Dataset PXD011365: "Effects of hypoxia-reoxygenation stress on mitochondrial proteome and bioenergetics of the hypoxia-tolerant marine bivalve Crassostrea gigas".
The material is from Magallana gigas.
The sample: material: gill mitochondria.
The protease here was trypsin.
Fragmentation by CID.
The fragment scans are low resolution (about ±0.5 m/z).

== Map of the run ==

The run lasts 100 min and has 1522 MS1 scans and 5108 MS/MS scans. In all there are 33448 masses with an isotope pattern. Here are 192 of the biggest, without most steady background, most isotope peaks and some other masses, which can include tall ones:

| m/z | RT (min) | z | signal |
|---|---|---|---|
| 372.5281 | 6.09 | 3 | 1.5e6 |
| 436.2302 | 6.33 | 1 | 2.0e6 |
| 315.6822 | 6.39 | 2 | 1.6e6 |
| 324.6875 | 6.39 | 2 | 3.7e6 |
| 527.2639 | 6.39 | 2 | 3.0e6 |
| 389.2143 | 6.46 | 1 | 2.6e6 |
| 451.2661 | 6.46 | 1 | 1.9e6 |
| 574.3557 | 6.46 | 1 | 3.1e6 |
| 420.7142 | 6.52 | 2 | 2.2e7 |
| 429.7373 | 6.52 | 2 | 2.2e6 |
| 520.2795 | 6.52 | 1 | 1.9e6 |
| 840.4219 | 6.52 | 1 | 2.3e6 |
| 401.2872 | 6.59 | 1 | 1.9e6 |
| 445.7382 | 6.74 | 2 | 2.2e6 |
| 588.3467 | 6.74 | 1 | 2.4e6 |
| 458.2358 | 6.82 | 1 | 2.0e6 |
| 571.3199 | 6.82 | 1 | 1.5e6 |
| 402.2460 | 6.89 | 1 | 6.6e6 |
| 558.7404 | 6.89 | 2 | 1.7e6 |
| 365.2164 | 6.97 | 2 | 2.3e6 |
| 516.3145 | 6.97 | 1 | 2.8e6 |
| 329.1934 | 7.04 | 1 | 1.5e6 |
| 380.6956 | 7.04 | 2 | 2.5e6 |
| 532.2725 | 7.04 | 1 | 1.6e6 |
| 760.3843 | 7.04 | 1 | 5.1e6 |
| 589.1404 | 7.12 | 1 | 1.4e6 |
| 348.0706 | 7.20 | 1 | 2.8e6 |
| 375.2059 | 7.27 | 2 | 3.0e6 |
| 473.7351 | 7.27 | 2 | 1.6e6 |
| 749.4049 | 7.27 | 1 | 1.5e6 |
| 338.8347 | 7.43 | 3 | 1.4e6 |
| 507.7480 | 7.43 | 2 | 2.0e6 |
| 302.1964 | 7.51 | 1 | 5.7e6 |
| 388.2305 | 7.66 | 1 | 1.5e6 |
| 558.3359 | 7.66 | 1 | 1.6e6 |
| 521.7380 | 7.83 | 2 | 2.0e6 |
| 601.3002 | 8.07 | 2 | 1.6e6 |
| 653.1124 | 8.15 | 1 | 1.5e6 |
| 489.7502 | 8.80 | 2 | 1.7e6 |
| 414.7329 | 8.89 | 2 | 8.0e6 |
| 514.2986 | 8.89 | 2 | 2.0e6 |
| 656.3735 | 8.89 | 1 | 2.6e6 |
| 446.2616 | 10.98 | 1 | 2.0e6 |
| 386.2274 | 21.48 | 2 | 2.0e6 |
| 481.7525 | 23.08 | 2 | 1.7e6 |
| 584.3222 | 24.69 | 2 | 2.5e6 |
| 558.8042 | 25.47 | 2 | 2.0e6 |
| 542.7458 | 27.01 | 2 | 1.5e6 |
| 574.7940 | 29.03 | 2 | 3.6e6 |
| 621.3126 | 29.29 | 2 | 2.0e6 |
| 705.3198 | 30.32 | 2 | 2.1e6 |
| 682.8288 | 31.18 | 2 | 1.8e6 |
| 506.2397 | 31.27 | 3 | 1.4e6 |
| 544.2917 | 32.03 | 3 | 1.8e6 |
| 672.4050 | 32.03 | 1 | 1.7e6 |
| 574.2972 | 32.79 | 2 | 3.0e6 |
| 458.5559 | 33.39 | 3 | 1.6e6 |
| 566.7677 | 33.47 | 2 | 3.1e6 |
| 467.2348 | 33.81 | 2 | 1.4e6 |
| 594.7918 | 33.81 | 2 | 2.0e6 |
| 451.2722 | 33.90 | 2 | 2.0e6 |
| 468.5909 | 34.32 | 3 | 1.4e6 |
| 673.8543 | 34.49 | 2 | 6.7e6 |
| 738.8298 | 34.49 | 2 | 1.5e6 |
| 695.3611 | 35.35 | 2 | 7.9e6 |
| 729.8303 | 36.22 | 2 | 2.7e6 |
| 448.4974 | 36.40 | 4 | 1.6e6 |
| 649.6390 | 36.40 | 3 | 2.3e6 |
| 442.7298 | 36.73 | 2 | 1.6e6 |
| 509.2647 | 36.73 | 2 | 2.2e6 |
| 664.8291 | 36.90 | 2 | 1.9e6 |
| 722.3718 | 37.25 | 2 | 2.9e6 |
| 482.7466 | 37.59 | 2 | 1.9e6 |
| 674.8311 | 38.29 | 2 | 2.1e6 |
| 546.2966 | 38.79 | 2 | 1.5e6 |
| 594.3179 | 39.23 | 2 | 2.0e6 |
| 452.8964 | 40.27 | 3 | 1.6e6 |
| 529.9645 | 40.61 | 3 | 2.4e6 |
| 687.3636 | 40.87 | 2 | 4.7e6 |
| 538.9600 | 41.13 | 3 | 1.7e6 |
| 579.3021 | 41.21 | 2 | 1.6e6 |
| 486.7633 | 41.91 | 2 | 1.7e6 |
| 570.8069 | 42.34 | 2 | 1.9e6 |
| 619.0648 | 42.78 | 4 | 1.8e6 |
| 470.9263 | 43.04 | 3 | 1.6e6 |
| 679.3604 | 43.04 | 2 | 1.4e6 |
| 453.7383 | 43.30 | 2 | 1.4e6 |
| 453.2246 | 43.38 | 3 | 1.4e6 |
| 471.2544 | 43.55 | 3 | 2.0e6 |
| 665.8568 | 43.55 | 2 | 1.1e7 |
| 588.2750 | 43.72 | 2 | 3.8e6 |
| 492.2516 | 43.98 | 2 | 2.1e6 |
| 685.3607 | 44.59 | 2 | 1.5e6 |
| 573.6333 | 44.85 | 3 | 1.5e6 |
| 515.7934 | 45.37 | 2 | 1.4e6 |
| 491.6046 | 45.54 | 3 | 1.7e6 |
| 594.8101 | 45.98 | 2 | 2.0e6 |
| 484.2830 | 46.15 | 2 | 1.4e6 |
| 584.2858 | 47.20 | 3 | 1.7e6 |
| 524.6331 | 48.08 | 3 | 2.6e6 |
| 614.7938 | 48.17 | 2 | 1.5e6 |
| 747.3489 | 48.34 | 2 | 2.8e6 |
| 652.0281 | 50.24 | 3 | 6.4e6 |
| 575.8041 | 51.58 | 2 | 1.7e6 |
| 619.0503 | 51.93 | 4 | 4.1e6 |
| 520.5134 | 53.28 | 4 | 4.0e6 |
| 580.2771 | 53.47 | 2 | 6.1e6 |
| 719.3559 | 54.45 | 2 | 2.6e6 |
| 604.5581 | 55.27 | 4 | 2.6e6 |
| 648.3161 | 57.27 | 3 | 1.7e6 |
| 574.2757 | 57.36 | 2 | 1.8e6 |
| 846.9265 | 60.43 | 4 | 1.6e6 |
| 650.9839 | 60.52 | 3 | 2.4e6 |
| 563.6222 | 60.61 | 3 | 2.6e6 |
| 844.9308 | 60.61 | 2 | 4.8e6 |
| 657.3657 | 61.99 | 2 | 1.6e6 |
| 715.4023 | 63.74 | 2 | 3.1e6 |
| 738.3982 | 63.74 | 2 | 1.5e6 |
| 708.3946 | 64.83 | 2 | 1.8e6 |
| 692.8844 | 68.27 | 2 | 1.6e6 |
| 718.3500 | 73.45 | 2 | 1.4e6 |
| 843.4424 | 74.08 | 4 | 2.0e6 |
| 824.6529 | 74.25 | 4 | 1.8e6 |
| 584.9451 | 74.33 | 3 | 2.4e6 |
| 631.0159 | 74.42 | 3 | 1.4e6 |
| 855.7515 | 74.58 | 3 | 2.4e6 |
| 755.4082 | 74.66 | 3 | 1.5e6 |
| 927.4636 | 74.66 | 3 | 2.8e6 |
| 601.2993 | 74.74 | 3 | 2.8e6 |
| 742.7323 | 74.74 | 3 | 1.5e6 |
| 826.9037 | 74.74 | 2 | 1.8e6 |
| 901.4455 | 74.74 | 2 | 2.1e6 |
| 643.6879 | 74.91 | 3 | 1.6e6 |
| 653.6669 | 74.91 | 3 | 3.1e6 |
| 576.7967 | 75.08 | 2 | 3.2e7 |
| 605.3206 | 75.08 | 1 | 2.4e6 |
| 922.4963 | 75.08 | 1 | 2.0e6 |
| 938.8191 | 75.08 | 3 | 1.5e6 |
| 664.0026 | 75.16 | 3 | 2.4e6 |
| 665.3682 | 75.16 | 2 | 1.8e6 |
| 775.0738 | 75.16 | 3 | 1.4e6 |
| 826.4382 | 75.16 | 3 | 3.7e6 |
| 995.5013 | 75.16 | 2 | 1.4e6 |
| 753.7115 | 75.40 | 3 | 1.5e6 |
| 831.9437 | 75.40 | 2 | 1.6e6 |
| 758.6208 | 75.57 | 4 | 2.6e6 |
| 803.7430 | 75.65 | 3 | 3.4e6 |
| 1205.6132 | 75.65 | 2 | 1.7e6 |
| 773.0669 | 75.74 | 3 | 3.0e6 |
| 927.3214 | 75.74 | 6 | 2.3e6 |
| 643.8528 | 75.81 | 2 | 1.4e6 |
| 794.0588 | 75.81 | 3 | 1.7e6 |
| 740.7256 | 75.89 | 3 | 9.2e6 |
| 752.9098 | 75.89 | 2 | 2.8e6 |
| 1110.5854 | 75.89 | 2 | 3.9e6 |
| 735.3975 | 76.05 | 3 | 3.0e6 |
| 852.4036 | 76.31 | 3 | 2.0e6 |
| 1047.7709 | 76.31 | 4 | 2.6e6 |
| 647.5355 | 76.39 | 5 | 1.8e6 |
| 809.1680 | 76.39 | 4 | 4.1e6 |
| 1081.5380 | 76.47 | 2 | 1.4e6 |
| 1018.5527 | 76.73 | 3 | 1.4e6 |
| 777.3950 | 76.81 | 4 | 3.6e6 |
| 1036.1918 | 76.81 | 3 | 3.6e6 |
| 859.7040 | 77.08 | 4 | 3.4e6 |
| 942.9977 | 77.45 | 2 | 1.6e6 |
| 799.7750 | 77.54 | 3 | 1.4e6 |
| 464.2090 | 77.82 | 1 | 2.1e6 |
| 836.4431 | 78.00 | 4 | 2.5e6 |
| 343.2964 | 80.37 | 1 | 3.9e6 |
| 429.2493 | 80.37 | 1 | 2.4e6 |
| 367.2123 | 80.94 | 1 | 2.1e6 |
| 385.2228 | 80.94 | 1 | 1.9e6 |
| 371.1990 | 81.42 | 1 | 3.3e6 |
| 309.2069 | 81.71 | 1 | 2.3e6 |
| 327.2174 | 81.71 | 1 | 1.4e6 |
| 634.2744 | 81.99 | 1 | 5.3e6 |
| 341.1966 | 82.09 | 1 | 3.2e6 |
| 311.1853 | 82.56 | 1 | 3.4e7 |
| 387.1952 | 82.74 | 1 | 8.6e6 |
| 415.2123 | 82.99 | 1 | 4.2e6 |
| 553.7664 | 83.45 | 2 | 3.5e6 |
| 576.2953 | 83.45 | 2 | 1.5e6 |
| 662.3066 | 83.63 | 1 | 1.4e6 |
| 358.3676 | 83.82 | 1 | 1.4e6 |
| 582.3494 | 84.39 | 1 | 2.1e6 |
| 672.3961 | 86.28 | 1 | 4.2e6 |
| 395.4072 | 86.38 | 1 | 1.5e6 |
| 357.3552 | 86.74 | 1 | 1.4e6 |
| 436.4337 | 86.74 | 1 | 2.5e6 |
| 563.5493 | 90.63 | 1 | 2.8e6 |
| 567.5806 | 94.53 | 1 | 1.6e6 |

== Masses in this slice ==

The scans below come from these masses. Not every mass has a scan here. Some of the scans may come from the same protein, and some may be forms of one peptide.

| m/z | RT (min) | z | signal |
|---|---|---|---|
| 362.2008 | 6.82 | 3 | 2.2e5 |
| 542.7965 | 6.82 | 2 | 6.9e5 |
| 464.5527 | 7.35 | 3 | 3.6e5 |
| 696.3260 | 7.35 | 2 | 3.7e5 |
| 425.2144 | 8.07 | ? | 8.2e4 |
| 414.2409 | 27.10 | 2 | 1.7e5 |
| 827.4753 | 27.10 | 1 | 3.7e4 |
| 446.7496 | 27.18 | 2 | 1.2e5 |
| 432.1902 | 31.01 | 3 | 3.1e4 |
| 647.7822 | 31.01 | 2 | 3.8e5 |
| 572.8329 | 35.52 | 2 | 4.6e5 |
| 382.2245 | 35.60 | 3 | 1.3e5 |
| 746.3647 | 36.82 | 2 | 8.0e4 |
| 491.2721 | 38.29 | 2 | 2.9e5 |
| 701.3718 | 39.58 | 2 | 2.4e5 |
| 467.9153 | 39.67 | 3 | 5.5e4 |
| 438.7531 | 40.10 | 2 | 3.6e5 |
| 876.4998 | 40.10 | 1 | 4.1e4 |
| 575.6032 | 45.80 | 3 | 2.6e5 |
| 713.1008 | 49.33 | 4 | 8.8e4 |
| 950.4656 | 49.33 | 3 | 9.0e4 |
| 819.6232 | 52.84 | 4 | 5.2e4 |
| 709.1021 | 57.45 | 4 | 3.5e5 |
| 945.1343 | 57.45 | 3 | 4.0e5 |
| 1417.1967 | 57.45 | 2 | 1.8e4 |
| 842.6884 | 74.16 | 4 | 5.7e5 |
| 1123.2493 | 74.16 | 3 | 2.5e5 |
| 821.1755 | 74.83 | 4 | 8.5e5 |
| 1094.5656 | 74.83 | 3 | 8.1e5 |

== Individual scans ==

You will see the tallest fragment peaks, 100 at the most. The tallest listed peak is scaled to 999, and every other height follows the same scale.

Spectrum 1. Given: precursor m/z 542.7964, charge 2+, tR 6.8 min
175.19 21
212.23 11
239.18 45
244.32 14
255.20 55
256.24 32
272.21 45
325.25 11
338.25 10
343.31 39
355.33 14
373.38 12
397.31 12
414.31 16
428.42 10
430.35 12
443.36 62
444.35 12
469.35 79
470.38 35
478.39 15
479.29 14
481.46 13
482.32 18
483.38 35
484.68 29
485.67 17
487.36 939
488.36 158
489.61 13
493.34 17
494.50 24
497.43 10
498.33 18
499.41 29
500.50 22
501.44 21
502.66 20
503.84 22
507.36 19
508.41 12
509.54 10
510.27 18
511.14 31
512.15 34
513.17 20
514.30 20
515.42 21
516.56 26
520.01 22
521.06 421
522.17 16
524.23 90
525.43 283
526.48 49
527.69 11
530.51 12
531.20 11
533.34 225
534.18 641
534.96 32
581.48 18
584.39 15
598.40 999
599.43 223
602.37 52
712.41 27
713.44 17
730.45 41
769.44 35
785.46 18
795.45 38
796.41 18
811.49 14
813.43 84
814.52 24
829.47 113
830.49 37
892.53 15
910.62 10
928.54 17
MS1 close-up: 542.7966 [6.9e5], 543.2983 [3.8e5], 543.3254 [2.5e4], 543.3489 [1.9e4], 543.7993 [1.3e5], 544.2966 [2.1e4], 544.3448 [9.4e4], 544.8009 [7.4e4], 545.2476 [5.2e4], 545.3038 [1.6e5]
First choice: VRVQDGGTPR
Conf.: 0.99
Peak assignments: b5 (598.40) | y5 (487.36) | precursor-H2O++ (534.18) | b5 isotope (599.43) | y5 isotope (488.36) | y8 (829.47) | b8 (813.43) | y5-H2O (469.35) | y2-NH3 (255.20) | y6 (602.37) | b2-NH3 (239.18) | y2 (272.21) | y7 (730.45) | b8-H2O (795.45) | y8 isotope (830.49) | b4 (483.38) | b2 (256.24) | b8 isotope (814.52) | y1 (175.19)

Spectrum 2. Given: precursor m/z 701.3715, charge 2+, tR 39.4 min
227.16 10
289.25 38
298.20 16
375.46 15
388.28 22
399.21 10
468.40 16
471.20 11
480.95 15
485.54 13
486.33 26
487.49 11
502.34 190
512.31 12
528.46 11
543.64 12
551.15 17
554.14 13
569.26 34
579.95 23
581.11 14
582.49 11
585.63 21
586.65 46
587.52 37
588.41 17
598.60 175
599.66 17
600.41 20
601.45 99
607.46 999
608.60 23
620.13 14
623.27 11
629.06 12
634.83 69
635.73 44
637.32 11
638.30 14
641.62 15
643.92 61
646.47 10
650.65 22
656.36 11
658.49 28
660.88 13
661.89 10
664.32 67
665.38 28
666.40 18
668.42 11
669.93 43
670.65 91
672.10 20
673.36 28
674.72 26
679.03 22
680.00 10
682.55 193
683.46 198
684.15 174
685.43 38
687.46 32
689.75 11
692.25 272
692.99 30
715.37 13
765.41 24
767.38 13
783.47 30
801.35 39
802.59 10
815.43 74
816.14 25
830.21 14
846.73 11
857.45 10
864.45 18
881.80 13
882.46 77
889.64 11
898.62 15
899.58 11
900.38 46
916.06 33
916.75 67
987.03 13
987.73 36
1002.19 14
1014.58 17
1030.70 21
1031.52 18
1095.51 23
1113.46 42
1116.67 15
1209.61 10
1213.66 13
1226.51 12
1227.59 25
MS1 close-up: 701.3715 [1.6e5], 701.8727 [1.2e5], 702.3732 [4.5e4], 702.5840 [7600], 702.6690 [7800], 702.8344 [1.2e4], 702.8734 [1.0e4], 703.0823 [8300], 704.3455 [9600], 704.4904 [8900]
First choice: TSPEATLTVNVNR
Conf.: 0.99
Peak assignments: y11++ (607.46) | precursor-H2O++ (692.25) | b7-NH3 (683.46) | b7-H2O (682.55) | y4 (502.34) | y11-H2O++ (598.60) | y5 (601.45) | b9-H2O (882.46) | y7 (815.43) | y8 (916.75) | b9 (900.38) | b11 (1113.46) | b8 (801.35) | y6-NH3 (685.43) | y2 (289.25) | y9 (987.73) | b6-H2O (569.26) | b8-H2O (783.47) | b5 (486.33) | b12 (1227.59) | b11-H2O (1095.51) | y3 (388.28) | b5 isotope (487.49)

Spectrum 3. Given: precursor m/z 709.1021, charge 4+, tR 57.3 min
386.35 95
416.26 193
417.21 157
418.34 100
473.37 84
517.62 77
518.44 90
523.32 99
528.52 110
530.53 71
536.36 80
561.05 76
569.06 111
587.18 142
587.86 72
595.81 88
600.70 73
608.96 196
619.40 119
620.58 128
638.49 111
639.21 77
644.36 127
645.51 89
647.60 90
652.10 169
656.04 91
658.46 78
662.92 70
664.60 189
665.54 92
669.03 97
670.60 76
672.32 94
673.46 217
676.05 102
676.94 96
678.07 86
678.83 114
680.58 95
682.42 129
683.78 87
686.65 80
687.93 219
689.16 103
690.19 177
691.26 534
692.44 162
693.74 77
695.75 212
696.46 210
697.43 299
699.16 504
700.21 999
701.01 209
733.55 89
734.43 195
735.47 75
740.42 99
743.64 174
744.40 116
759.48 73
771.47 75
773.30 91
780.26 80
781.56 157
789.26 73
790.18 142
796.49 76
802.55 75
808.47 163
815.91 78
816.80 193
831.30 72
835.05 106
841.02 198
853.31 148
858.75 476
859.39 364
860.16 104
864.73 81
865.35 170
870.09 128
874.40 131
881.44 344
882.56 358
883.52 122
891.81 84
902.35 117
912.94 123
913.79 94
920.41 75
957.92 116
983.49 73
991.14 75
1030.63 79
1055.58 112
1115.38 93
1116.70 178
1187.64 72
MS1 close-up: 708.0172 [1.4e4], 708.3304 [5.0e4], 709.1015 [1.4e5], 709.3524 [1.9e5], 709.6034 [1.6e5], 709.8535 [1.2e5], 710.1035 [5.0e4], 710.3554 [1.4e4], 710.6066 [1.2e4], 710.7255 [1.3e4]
First choice: IQAVDADDKVPNNVVTYAMTTNSPNR
Conf.: 0.99
Peak assignments: b13++ (691.26) | b15++ (790.18) | y5 (587.18) | b10 (1055.58) | y3 (386.35) | y4 (473.37) | y8 (920.41) | y7-H2O (771.47) | y7 (789.26)

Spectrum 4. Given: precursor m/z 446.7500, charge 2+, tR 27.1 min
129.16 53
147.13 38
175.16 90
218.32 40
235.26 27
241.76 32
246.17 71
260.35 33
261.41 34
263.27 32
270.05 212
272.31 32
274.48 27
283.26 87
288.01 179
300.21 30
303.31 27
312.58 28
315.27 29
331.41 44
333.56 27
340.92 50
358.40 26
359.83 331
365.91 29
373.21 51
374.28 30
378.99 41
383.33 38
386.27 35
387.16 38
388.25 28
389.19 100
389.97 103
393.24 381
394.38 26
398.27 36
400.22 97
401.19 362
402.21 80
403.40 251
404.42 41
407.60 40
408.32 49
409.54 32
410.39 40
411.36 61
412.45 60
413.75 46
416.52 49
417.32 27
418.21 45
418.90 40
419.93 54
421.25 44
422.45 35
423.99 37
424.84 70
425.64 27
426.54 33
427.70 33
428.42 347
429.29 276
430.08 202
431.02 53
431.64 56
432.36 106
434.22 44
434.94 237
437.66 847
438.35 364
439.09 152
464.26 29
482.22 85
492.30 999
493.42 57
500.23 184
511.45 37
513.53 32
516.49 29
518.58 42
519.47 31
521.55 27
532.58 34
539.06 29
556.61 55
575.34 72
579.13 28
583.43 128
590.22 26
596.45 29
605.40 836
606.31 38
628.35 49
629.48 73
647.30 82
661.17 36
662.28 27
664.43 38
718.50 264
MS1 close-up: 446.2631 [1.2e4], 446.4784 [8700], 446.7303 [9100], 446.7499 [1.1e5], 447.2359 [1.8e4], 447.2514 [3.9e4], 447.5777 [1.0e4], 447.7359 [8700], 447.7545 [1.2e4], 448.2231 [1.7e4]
First choice: SSILVM(+15.99)AR
Conf.: 0.99
Peak assignments: y4 (492.30) | precursor-H2O++ (437.66) | y5 (605.40) | y3 (393.24) | b4 (401.19) | y6++ (359.83) | y6 (718.50) | y7++ (403.40) | b3-H2O (270.05) | b5 (500.23) | y1 or b2 (175.16) | b6 (647.30) | b4 isotope (402.21) | y2 (246.17) | y4 isotope (493.42) | y5 isotope (606.31) | a2 (147.13) | y3 isotope (394.38)

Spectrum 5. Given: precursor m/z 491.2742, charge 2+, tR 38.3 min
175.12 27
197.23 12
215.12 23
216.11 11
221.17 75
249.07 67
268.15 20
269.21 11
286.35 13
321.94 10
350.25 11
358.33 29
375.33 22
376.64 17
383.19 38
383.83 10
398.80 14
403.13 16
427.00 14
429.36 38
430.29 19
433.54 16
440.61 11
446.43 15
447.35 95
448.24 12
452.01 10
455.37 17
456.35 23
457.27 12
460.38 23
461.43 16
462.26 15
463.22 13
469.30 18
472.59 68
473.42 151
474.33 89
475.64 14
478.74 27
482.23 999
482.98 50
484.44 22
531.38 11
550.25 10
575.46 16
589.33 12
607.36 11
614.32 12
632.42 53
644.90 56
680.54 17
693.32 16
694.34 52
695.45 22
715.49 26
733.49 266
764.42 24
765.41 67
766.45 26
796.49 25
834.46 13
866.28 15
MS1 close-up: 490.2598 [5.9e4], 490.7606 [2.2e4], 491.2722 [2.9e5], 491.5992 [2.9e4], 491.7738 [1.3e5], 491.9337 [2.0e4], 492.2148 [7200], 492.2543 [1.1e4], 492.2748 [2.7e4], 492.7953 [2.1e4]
First choice: TFTGTVSLR
Conf.: 0.99
Peak assignments: precursor-H2O++ (482.23) | y7 (733.49) | y4 (474.33) | a2 (221.17) | b2 (249.07) | y6 (632.42) | b7 (694.34) | y1 (175.12) | y7-H2O (715.49) | y4-H2O (456.35) | b7 isotope (695.45) | y3 (375.33)

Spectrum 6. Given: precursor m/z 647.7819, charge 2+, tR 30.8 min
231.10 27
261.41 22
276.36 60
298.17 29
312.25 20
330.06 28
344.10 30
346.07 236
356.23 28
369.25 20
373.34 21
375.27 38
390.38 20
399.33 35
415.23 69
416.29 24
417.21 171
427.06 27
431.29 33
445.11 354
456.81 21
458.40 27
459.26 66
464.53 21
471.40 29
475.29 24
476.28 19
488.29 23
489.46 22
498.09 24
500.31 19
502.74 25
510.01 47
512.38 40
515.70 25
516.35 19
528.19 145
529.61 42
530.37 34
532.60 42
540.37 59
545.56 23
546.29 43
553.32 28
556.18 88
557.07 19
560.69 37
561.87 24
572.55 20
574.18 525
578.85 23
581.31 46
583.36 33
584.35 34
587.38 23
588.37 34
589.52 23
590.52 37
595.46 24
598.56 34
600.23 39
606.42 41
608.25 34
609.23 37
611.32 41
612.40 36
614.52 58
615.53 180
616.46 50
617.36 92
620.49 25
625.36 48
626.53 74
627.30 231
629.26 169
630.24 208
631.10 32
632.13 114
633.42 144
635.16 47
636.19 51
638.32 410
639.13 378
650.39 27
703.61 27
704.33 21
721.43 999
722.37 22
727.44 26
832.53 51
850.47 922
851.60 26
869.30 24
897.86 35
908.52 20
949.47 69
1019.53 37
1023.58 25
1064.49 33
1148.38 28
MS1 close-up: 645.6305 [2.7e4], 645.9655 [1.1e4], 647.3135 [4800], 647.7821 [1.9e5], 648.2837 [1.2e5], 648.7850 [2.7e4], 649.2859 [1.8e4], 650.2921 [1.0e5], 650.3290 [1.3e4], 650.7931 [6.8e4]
First choice: DDDVEAPYNTR
Conf.: 0.99
Peak assignments: y6 (721.43) | y7 (850.47) | b5 (574.18) | precursor-H2O++ (638.32) | b4 (445.11) | b3 (346.07) | b6-H2O (627.30) | b5-H2O (556.18) | y8 (949.47) | b9 (1019.53) | y9 (1064.49) | y4 (553.32) | b2 (231.10) | y5 (650.39) | b4-H2O (427.06) | y7 isotope (851.60) | y6 isotope (722.37) | y6-NH3 (704.33) | b5-H2O isotope (557.07)

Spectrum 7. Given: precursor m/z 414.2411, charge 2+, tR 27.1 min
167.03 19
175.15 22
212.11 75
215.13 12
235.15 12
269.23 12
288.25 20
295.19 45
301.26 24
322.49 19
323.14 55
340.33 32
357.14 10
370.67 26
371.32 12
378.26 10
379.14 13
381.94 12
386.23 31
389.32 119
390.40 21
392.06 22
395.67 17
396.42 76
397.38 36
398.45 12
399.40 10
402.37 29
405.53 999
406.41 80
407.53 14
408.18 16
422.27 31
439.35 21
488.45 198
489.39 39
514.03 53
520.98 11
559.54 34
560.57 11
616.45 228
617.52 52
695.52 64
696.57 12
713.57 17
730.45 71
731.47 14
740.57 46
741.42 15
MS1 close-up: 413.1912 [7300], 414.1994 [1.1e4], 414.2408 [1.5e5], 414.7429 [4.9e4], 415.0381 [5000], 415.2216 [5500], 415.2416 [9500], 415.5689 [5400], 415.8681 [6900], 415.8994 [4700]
First choice: PNGAVTLR
Conf.: 0.99
Peak assignments: precursor-H2O++ (405.53) | y6 (616.45) | y4 (488.45) | y3 (389.32) | b2 (212.11) | y7 (730.45) | b4-NH3 (323.14) | y6 isotope (617.52) | y4 isotope (489.39) | y5 (559.54) | b4 (340.33) | b5-NH3 (422.27) | y1 (175.15) | b5 (439.35) | y3 isotope (390.40) | y2 (288.25) | y7 isotope (731.47) | y5 isotope (560.57)

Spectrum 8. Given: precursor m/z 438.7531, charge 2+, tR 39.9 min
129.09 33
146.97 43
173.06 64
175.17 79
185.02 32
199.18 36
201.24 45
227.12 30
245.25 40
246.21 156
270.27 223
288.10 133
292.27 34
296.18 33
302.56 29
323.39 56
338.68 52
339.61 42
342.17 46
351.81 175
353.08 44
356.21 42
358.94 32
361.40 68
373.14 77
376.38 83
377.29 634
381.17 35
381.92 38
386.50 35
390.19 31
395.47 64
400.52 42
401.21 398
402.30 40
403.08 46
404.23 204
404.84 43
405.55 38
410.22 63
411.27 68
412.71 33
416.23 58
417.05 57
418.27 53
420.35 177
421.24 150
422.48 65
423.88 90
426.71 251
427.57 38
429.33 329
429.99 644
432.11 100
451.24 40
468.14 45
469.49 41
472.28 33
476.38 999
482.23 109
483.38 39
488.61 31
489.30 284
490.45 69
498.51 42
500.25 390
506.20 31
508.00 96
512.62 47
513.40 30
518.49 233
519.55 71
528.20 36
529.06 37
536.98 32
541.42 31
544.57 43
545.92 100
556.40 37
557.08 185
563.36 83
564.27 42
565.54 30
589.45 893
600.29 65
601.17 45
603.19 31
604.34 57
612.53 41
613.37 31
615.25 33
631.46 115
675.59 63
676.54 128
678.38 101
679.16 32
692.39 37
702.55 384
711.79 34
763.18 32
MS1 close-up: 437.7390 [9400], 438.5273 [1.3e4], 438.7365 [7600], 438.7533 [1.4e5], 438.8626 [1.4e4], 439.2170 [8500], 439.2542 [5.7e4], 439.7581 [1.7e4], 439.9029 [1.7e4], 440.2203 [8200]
Compared with scan 4, this peptide measures about 15.99 Da lighter. The peaks in common include that scan's b4, b5 and y2. Shifted by that mass: scan 4's b6 to 631.46, y3 to 377.29, y4 to 476.38, y5 to 589.45, y6 to 702.55.
First choice: SSILVMAR
Conf.: 0.99
Peak assignments: y4 (476.38) | y5 (589.45) | precursor-H2O++ (429.99) | y3 (377.29) | b4 (401.21) | b5 (500.25) | y6 (702.55) | b3-H2O (270.27) | y6++ (351.81) | y2 (246.21) | b3 (288.10) | b6 (631.46) | b4 isotope (402.30)

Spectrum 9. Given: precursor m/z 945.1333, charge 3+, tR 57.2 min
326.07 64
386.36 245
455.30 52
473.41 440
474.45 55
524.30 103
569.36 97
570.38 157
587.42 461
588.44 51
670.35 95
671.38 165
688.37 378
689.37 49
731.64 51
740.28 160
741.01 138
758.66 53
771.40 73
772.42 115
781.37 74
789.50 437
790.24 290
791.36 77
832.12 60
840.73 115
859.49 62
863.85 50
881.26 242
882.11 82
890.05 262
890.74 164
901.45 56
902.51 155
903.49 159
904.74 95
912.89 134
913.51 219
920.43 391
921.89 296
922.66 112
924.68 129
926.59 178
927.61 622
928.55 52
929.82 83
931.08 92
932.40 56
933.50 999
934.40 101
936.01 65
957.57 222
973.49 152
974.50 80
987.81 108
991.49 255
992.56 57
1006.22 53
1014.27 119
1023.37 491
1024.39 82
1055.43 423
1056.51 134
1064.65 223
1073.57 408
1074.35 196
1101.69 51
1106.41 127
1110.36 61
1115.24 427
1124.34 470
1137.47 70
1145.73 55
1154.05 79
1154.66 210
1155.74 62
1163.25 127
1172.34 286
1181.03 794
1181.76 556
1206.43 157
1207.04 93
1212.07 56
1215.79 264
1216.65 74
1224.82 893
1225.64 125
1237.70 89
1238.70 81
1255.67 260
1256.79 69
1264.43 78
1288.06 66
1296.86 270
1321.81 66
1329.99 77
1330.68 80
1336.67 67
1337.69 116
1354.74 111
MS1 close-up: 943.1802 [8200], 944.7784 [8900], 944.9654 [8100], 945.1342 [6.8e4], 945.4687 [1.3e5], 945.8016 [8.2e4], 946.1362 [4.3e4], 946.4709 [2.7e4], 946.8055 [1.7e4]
The same neutral mass as scan 3, at another charge and at about the same time. The peaks in common include that scan's b10, b15++, y3, y4, y5, y7 and y8.
First choice: IQAVDADDKVPNNVVTYAMTTNSPNR
Conf.: 0.99
Peak assignments: b23++ (1224.82) | b22++ (1181.03) | b19++ (1023.37) | b21++ (1124.34) | y5 (587.42) | y4 (473.41) | y7 (789.50) | b21-H2O++ (1115.24) | b10 (1055.43) | b20++ (1073.57) | y8 (920.43) | y6 (688.37) | b15++ (790.24) | b22-H2O++ (1172.34) | y24++ (1296.86) | b23-H2O++ (1215.79) | y16++ (890.05) | y11 (1255.67) | y9 (991.49) | y3 (386.36) | b20-H2O++ (1064.65) | b18++ (957.57) | y10 (1154.66) | y6-NH3 (671.38) | y8-NH3 (903.49) | y5-NH3 or a6 (570.38) | y8-H2O (902.51) | y9-H2O (973.49) | b10 isotope (1056.51) | b19-H2O++ (1014.27) | y12-NH3 (1337.69) | b16++ (840.73) | y7-NH3 (772.42) | y12 (1354.74) | y5-H2O (569.36) | y6-H2O (670.35) | y11-H2O (1237.70) | y11-H2O isotope (1238.70) | y9-H2O isotope (974.50) | y21++ (1154.05) | y7-H2O (771.40) | y11 isotope (1256.79) | y12-H2O (1336.67) | y10 isotope (1155.74) | y9 isotope (992.56) | y4 isotope (474.45) | y4-H2O (455.30) | y5 isotope (588.44) | b14-H2O++ (731.64) | y6 isotope (689.37)

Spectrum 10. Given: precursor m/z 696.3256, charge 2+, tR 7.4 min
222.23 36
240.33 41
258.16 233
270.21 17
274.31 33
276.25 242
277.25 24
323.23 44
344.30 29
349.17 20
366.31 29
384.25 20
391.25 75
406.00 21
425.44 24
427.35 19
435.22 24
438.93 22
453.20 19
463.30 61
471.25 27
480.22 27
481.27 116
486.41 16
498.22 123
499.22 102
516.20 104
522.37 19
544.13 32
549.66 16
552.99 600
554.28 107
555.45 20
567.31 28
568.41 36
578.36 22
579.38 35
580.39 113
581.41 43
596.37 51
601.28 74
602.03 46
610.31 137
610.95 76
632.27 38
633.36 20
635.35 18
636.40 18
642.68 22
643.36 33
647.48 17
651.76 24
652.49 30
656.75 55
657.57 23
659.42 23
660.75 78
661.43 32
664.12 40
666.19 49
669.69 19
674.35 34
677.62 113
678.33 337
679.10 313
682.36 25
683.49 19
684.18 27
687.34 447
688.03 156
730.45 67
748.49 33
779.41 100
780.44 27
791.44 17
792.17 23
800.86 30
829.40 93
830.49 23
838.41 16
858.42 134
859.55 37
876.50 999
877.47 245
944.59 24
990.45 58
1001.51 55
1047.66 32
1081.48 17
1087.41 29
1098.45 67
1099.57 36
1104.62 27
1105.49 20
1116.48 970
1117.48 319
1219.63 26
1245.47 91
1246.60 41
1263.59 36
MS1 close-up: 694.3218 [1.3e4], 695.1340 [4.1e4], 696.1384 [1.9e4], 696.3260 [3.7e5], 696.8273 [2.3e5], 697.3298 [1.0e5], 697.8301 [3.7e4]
First choice: ATDGGNPPKYDEK
Conf.: 0.99
Peak assignments: y7 (876.50) | b11 (1116.48) | y10++ (552.99) | precursor-H2O++ (687.34) | b11 isotope (1117.48) | y7 isotope (877.47) | y2 (276.25) | y2-H2O (258.16) | y11++ (610.31) | y7-H2O (858.42) | b6-H2O (498.22) | y4 (554.28) | b6 (516.20) | y6 (779.41) | b12 (1245.47) | y3 (391.25) | b11-H2O (1098.45) | y8 (990.45) | b10 (1001.51) | b12 isotope (1246.60) | y7-H2O isotope (859.55) | y6 isotope (780.44) | y10 (1104.62) | y11 (1219.63) | y5 (682.36) | y10 isotope (1105.49) | y4 isotope (555.45) | b9 (838.41)

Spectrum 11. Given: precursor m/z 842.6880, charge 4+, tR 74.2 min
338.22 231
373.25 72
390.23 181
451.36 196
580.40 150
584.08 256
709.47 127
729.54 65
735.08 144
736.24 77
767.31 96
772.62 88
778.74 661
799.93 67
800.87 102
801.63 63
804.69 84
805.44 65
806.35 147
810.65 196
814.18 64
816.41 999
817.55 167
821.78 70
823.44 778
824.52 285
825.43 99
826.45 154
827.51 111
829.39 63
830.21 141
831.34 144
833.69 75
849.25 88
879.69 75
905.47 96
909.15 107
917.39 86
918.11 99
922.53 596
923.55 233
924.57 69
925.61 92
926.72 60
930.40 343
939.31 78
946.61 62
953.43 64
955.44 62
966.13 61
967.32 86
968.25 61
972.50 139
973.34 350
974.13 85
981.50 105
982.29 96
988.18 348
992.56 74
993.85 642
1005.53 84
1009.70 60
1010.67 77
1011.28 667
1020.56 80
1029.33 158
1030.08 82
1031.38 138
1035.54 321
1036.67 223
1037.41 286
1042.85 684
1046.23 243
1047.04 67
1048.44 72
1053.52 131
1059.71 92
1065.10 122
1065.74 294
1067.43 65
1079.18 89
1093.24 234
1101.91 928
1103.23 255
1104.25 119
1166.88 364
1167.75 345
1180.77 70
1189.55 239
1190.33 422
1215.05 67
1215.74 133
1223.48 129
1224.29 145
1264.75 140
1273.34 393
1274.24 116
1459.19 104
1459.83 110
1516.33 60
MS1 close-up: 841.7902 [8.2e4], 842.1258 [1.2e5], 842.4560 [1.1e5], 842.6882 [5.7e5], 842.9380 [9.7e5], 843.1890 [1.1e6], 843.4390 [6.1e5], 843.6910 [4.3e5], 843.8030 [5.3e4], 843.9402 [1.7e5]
First choice: NQFPPEILNLPAEKEIQENQLVNEEIYR
Conf.: 0.99
Peak assignments: y18++ (1101.91) | y6 (823.44) | y26+++ (1042.85) | y25+++ (993.85) | y7 (922.53) | b22++ (1273.34) | b20++ (1166.88) | y8 (1035.54) | y6 isotope (824.52) | b19++ (1103.23) | b18++ (1046.23) | y7 isotope (923.55) | y2 (338.22) | y8 isotope (1036.67) | y3 (451.36) | b3 (390.23) | b7 (826.45) | y4 (580.40) | y18+++ (735.08) | b17-H2O++ (972.50) | b9 or y17++ (1053.52) | y5 (709.47) | b17++ (981.50) | b25++ (1459.19) | y7-NH3 (905.47) | b16++ (917.39) | b3-NH3 (373.25)

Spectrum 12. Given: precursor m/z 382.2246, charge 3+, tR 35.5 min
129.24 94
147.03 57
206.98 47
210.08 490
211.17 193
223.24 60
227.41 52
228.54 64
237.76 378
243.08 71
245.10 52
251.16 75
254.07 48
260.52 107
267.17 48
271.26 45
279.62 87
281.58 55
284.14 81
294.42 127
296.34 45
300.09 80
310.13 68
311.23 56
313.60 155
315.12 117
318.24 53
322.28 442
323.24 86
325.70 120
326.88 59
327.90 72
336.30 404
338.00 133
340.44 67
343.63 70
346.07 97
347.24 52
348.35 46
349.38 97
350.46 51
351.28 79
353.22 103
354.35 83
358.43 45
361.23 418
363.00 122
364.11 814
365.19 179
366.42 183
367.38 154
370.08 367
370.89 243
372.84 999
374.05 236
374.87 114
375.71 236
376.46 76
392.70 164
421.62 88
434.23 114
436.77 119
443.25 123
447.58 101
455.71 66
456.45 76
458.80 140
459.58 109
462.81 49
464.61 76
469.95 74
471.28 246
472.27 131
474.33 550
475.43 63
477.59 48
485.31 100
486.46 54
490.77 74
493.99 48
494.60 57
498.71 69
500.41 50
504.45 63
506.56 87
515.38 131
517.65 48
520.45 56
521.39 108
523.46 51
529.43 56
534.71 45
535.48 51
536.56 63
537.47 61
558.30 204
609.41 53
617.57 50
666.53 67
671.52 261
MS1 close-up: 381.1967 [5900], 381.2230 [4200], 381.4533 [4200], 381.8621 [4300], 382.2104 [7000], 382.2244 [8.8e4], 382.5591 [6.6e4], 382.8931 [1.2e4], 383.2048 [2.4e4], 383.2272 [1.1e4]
First choice: KQDEGLLTIK
Conf.: 0.99
Peak assignments: y4 (474.33) | y3 (361.23) | b6++ (336.30) | y4++ (237.76) | b5 (558.30) | b7++ (392.70) | y5++ (294.42) | b8++ (443.25) | b2++ or y1-H2O (129.24) | b5++ (279.62) | y4 isotope (475.43)

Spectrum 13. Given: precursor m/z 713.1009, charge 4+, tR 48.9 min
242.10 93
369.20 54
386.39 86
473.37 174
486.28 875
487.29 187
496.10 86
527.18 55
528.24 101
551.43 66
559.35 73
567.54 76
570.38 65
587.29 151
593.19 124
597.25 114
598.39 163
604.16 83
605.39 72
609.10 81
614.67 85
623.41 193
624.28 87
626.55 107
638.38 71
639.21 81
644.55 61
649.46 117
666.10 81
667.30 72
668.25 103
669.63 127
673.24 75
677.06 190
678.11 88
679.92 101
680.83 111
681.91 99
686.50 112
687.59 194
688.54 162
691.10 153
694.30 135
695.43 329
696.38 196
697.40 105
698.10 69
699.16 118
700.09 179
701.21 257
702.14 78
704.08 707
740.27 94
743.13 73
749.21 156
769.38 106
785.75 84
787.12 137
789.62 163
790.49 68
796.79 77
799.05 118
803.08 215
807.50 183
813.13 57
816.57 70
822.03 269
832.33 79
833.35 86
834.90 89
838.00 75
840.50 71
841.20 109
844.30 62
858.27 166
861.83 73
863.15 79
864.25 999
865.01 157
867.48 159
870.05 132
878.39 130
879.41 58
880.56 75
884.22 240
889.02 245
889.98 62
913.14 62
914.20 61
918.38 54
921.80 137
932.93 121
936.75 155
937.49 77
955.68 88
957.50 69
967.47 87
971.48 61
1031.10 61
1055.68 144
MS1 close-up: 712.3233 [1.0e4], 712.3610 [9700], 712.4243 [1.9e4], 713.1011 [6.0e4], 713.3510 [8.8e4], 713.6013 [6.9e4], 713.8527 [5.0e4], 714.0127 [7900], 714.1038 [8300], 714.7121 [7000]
Relative to scan 3, this peptide measures about 16.00 Da heavier. Recurring here: scan 3's b10, b13++, y3, y4, y5 and y7. Shifted by that mass: that scan's y8 to 936.75.
First choice: IQAVDADDKVPNNVVTYAM(+15.99)TTNSPNR
Conf.: 0.98
Peak assignments: b7-H2O (695.43) | b7-H2O isotope (696.38) | y4 (473.37) | b6 (598.39) | y7 (789.62) | y8 (936.75) | b13++ (691.10) | y5 (587.29) | b10 (1055.68) | y3 (386.39) | y7 isotope (790.49) | b19++ (1031.10)

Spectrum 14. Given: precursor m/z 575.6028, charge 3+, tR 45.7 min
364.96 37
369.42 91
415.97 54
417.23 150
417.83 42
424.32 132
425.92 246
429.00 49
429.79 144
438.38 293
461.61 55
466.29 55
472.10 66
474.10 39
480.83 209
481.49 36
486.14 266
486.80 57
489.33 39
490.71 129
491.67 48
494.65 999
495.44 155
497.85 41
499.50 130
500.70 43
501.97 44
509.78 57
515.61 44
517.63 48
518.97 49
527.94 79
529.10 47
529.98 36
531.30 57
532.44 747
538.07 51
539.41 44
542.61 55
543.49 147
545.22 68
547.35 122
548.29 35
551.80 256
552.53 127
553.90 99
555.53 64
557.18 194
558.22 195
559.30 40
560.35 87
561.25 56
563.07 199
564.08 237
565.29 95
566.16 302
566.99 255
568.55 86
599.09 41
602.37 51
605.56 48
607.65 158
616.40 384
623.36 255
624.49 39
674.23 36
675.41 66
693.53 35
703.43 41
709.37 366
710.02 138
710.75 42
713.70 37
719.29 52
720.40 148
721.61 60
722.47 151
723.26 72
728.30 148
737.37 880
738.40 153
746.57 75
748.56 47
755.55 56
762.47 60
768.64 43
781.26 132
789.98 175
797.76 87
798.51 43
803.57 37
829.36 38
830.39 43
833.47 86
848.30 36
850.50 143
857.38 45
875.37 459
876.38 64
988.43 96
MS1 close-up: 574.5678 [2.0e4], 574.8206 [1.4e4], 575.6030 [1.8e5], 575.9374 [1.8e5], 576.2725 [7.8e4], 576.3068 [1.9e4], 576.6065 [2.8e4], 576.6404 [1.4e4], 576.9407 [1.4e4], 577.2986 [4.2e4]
First choice: NDHTPYFINEPYSK
Conf.: 0.99
Peak assignments: b8++ (494.65) | y6 (737.37) | b7 (875.37) | b10++ (616.40) | b7++ (438.38) | b9++ (551.80) | y5 (623.36) | y7++ (425.92) | b13++ (789.98) | y6 isotope (738.40) | b6 (728.30) | y7 (850.50) | y8++ or y12+++ (499.50) | b8 (988.43) | y6++ (369.42) | y7-NH3 (833.47) | b7 isotope (876.38) | y5 isotope (624.49)

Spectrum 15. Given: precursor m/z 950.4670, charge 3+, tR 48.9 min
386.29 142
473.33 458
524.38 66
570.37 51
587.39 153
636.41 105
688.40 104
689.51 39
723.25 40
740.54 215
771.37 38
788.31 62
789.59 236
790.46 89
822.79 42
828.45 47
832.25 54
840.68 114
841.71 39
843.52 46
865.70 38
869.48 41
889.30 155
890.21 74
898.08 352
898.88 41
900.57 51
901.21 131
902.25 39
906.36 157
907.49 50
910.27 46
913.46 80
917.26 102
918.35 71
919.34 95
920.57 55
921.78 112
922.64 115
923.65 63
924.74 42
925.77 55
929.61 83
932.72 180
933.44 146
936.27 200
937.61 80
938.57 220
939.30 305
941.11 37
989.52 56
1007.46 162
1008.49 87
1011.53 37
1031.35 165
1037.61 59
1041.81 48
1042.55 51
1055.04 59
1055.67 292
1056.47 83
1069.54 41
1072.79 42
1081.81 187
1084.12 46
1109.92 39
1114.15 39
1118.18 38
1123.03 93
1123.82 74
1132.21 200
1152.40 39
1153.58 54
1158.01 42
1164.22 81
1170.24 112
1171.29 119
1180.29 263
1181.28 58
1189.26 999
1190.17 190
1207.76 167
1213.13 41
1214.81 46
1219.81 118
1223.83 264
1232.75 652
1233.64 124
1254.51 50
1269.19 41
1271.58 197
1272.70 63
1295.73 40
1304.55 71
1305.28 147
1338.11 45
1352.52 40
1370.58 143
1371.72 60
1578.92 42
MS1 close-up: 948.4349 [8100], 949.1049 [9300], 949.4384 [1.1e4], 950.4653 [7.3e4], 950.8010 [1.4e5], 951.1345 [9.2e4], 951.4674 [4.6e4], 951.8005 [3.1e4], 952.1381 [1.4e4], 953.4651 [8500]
The same neutral mass as scan 13, in a different charge state and at about the same time. Shared peaks include that scan's b10, b19++, y3, y4, y5, y7 and y8.
First choice: IQAVDADDKVPNNVVTYAM(+15.99)TTNSPNR
Conf.: 0.99
Peak assignments: b22++ (1189.26) | b23++ (1232.75) | y4 (473.33) | y16++ (898.08) | b10 (1055.67) | b23-H2O++ (1223.83) | b22-H2O++ (1180.29) | y7 (789.59) | b9-H2O or y17-H2O++ (938.57) | b14++ (740.54) | y8 (936.27) | b21++ (1132.21) | y11 (1271.58) | b20++ (1081.81) | b19++ (1031.35) | y9 (1007.46) | y5 (587.39) | y12 (1370.58) | y3 (386.29) | y22++ (1219.81) | b16++ or y15-H2O++ (840.68) | y11++ (636.41) | y6 (688.40) | y7 isotope (790.46) | y9 isotope (1008.49) | y11 isotope (1272.70) | y12 isotope (1371.72) | b10-H2O (1037.61) | y9-H2O (989.52) | b8 (828.45) | b15 (1578.92) | y23++ (1269.19) | y6 isotope (689.51) | y7-H2O (771.37) | y18++ (1011.53)

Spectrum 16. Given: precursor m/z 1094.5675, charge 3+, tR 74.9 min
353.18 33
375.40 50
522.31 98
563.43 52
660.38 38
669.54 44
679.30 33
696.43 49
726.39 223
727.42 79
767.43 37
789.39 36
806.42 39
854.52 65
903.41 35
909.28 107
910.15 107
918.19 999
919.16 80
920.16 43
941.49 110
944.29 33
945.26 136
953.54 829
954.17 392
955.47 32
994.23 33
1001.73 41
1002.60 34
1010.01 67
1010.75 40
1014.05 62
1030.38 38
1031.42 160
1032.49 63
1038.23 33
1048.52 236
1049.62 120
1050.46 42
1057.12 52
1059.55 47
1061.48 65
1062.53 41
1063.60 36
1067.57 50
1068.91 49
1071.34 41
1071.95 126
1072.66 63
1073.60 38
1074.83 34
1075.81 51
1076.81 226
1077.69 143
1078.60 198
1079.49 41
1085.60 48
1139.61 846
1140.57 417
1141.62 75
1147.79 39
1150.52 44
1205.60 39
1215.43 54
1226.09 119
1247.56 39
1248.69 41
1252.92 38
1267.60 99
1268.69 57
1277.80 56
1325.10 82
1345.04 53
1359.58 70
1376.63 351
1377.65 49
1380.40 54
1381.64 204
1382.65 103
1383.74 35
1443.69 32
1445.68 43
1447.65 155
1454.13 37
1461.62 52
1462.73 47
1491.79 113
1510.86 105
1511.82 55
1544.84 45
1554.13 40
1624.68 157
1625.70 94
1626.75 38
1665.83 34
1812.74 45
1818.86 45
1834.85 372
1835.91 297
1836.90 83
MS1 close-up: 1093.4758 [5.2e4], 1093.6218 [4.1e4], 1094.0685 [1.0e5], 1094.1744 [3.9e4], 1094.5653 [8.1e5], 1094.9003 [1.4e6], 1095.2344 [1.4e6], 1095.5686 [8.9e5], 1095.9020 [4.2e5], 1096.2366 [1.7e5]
First choice: NANPPVFQNIPAIAPINENQPTSQGFFTVR
Conf.: 0.99
Peak assignments: y16++ (918.19) | y10 (1139.61) | y17++ (953.54) | y10 isotope (1140.57) | y16 (1834.85) | b13 (1376.63) | y16 isotope (1835.91) | y6 (726.39) | y12 (1381.64) | b10-NH3 (1078.60) | y14 (1624.68) | b14 (1447.65) | b20++ (1071.95) | y27++ (1491.79) | y8 (941.49) | y16-H2O++ or y16-NH3++ (909.28) | y13 (1510.86) | y12 isotope (1382.65) | y11 (1267.60) | y4 (522.31) | y14 isotope (1625.70) | y6 isotope (727.42) | y18++ (1010.01) | y7 (854.52) | y11 isotope (1268.69) | y13 isotope (1511.82) | b13 isotope (1377.65) | b15 (1544.84) | y21++ (1150.52) | b10-NH3 isotope (1079.49)

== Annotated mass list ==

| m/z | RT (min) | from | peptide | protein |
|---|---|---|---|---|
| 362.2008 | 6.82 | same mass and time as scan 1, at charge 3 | VRVQDGGTPR | Protocadherin Fat 4 (K1QB61) |
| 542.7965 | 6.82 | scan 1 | VRVQDGGTPR | Protocadherin Fat 4 (K1QB61) |
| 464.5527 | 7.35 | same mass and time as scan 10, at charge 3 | ATDGGNPPKYDEK | Protocadherin Fat 4 (K1QB61) |
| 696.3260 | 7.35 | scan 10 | ATDGGNPPKYDEK | Protocadherin Fat 4 (K1QB61) |
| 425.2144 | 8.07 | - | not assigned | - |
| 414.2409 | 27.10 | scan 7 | PNGAVTLR | Protocadherin Fat 4 (K1QB61) |
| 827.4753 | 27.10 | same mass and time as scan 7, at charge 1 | PNGAVTLR | Protocadherin Fat 4 (K1QB61) |
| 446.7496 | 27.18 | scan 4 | SSILVM(+15.99)AR | Protocadherin Fat 4 (K1QB61) |
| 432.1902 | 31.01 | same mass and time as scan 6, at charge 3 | DDDVEAPYNTR | Protocadherin Fat 4 (K1QB61) |
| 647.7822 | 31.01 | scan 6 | DDDVEAPYNTR | Protocadherin Fat 4 (K1QB61) |
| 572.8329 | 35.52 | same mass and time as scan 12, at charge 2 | KQDEGLLTIK | Protocadherin Fat 4 (K1QB61) |
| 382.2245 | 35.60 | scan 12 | KQDEGLLTIK | Protocadherin Fat 4 (K1QB61) |
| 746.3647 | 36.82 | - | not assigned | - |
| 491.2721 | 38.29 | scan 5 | TFTGTVSLR | Protocadherin Fat 4 (K1QB61) |
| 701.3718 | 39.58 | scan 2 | TSPEATLTVNVNR | Protocadherin Fat 4 (K1QB61) |
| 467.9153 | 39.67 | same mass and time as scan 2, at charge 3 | TSPEATLTVNVNR | Protocadherin Fat 4 (K1QB61) |
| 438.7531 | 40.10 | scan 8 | SSILVMAR | Protocadherin Fat 4 (K1QB61) |
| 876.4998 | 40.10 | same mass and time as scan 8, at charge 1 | SSILVMAR | Protocadherin Fat 4 (K1QB61) |
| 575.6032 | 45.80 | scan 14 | NDHTPYFINEPYSK | Protocadherin Fat 4 (K1QB61) |
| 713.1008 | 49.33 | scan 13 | IQAVDADDKVPNNVVTYAM(+15.99)TTNSPNR | Protocadherin Fat 4 (K1QB61) |
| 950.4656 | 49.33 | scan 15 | IQAVDADDKVPNNVVTYAM(+15.99)TTNSPNR | Protocadherin Fat 4 (K1QB61) |
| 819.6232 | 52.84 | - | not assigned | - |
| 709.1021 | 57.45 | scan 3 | IQAVDADDKVPNNVVTYAMTTNSPNR | Protocadherin Fat 4 (K1QB61) |
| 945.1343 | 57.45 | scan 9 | IQAVDADDKVPNNVVTYAMTTNSPNR | Protocadherin Fat 4 (K1QB61) |
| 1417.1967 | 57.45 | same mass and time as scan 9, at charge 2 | IQAVDADDKVPNNVVTYAMTTNSPNR | Protocadherin Fat 4 (K1QB61) |
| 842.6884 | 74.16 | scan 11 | NQFPPEILNLPAEKEIQENQLVNEEIYR | Protocadherin Fat 4 (K1QB61) |
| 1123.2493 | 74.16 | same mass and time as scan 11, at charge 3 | NQFPPEILNLPAEKEIQENQLVNEEIYR | Protocadherin Fat 4 (K1QB61) |
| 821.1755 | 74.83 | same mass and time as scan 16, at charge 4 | NANPPVFQNIPAIAPINENQPTSQGFFTVR | Protocadherin Fat 4 (K1QB61) |
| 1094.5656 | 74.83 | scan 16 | NANPPVFQNIPAIAPINENQPTSQGFFTVR | Protocadherin Fat 4 (K1QB61) |

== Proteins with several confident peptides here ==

- Scans 1, 2, 3, 4, 5, 6, 7, 8, 9, 10, 11, 12, 13, 14, 15 and 16: 12 peptides of Protocadherin Fat 4 (CGI_10011029, K1QB61, Magallana gigas). These scans cover residues 1035-1042, 1094-1104, 1139-1147, 1171-1184, 1384-1413, 1469-1481, 1740-1765, 1805-1845, 1878-1885 and 1900-1919 of its 6554 residues.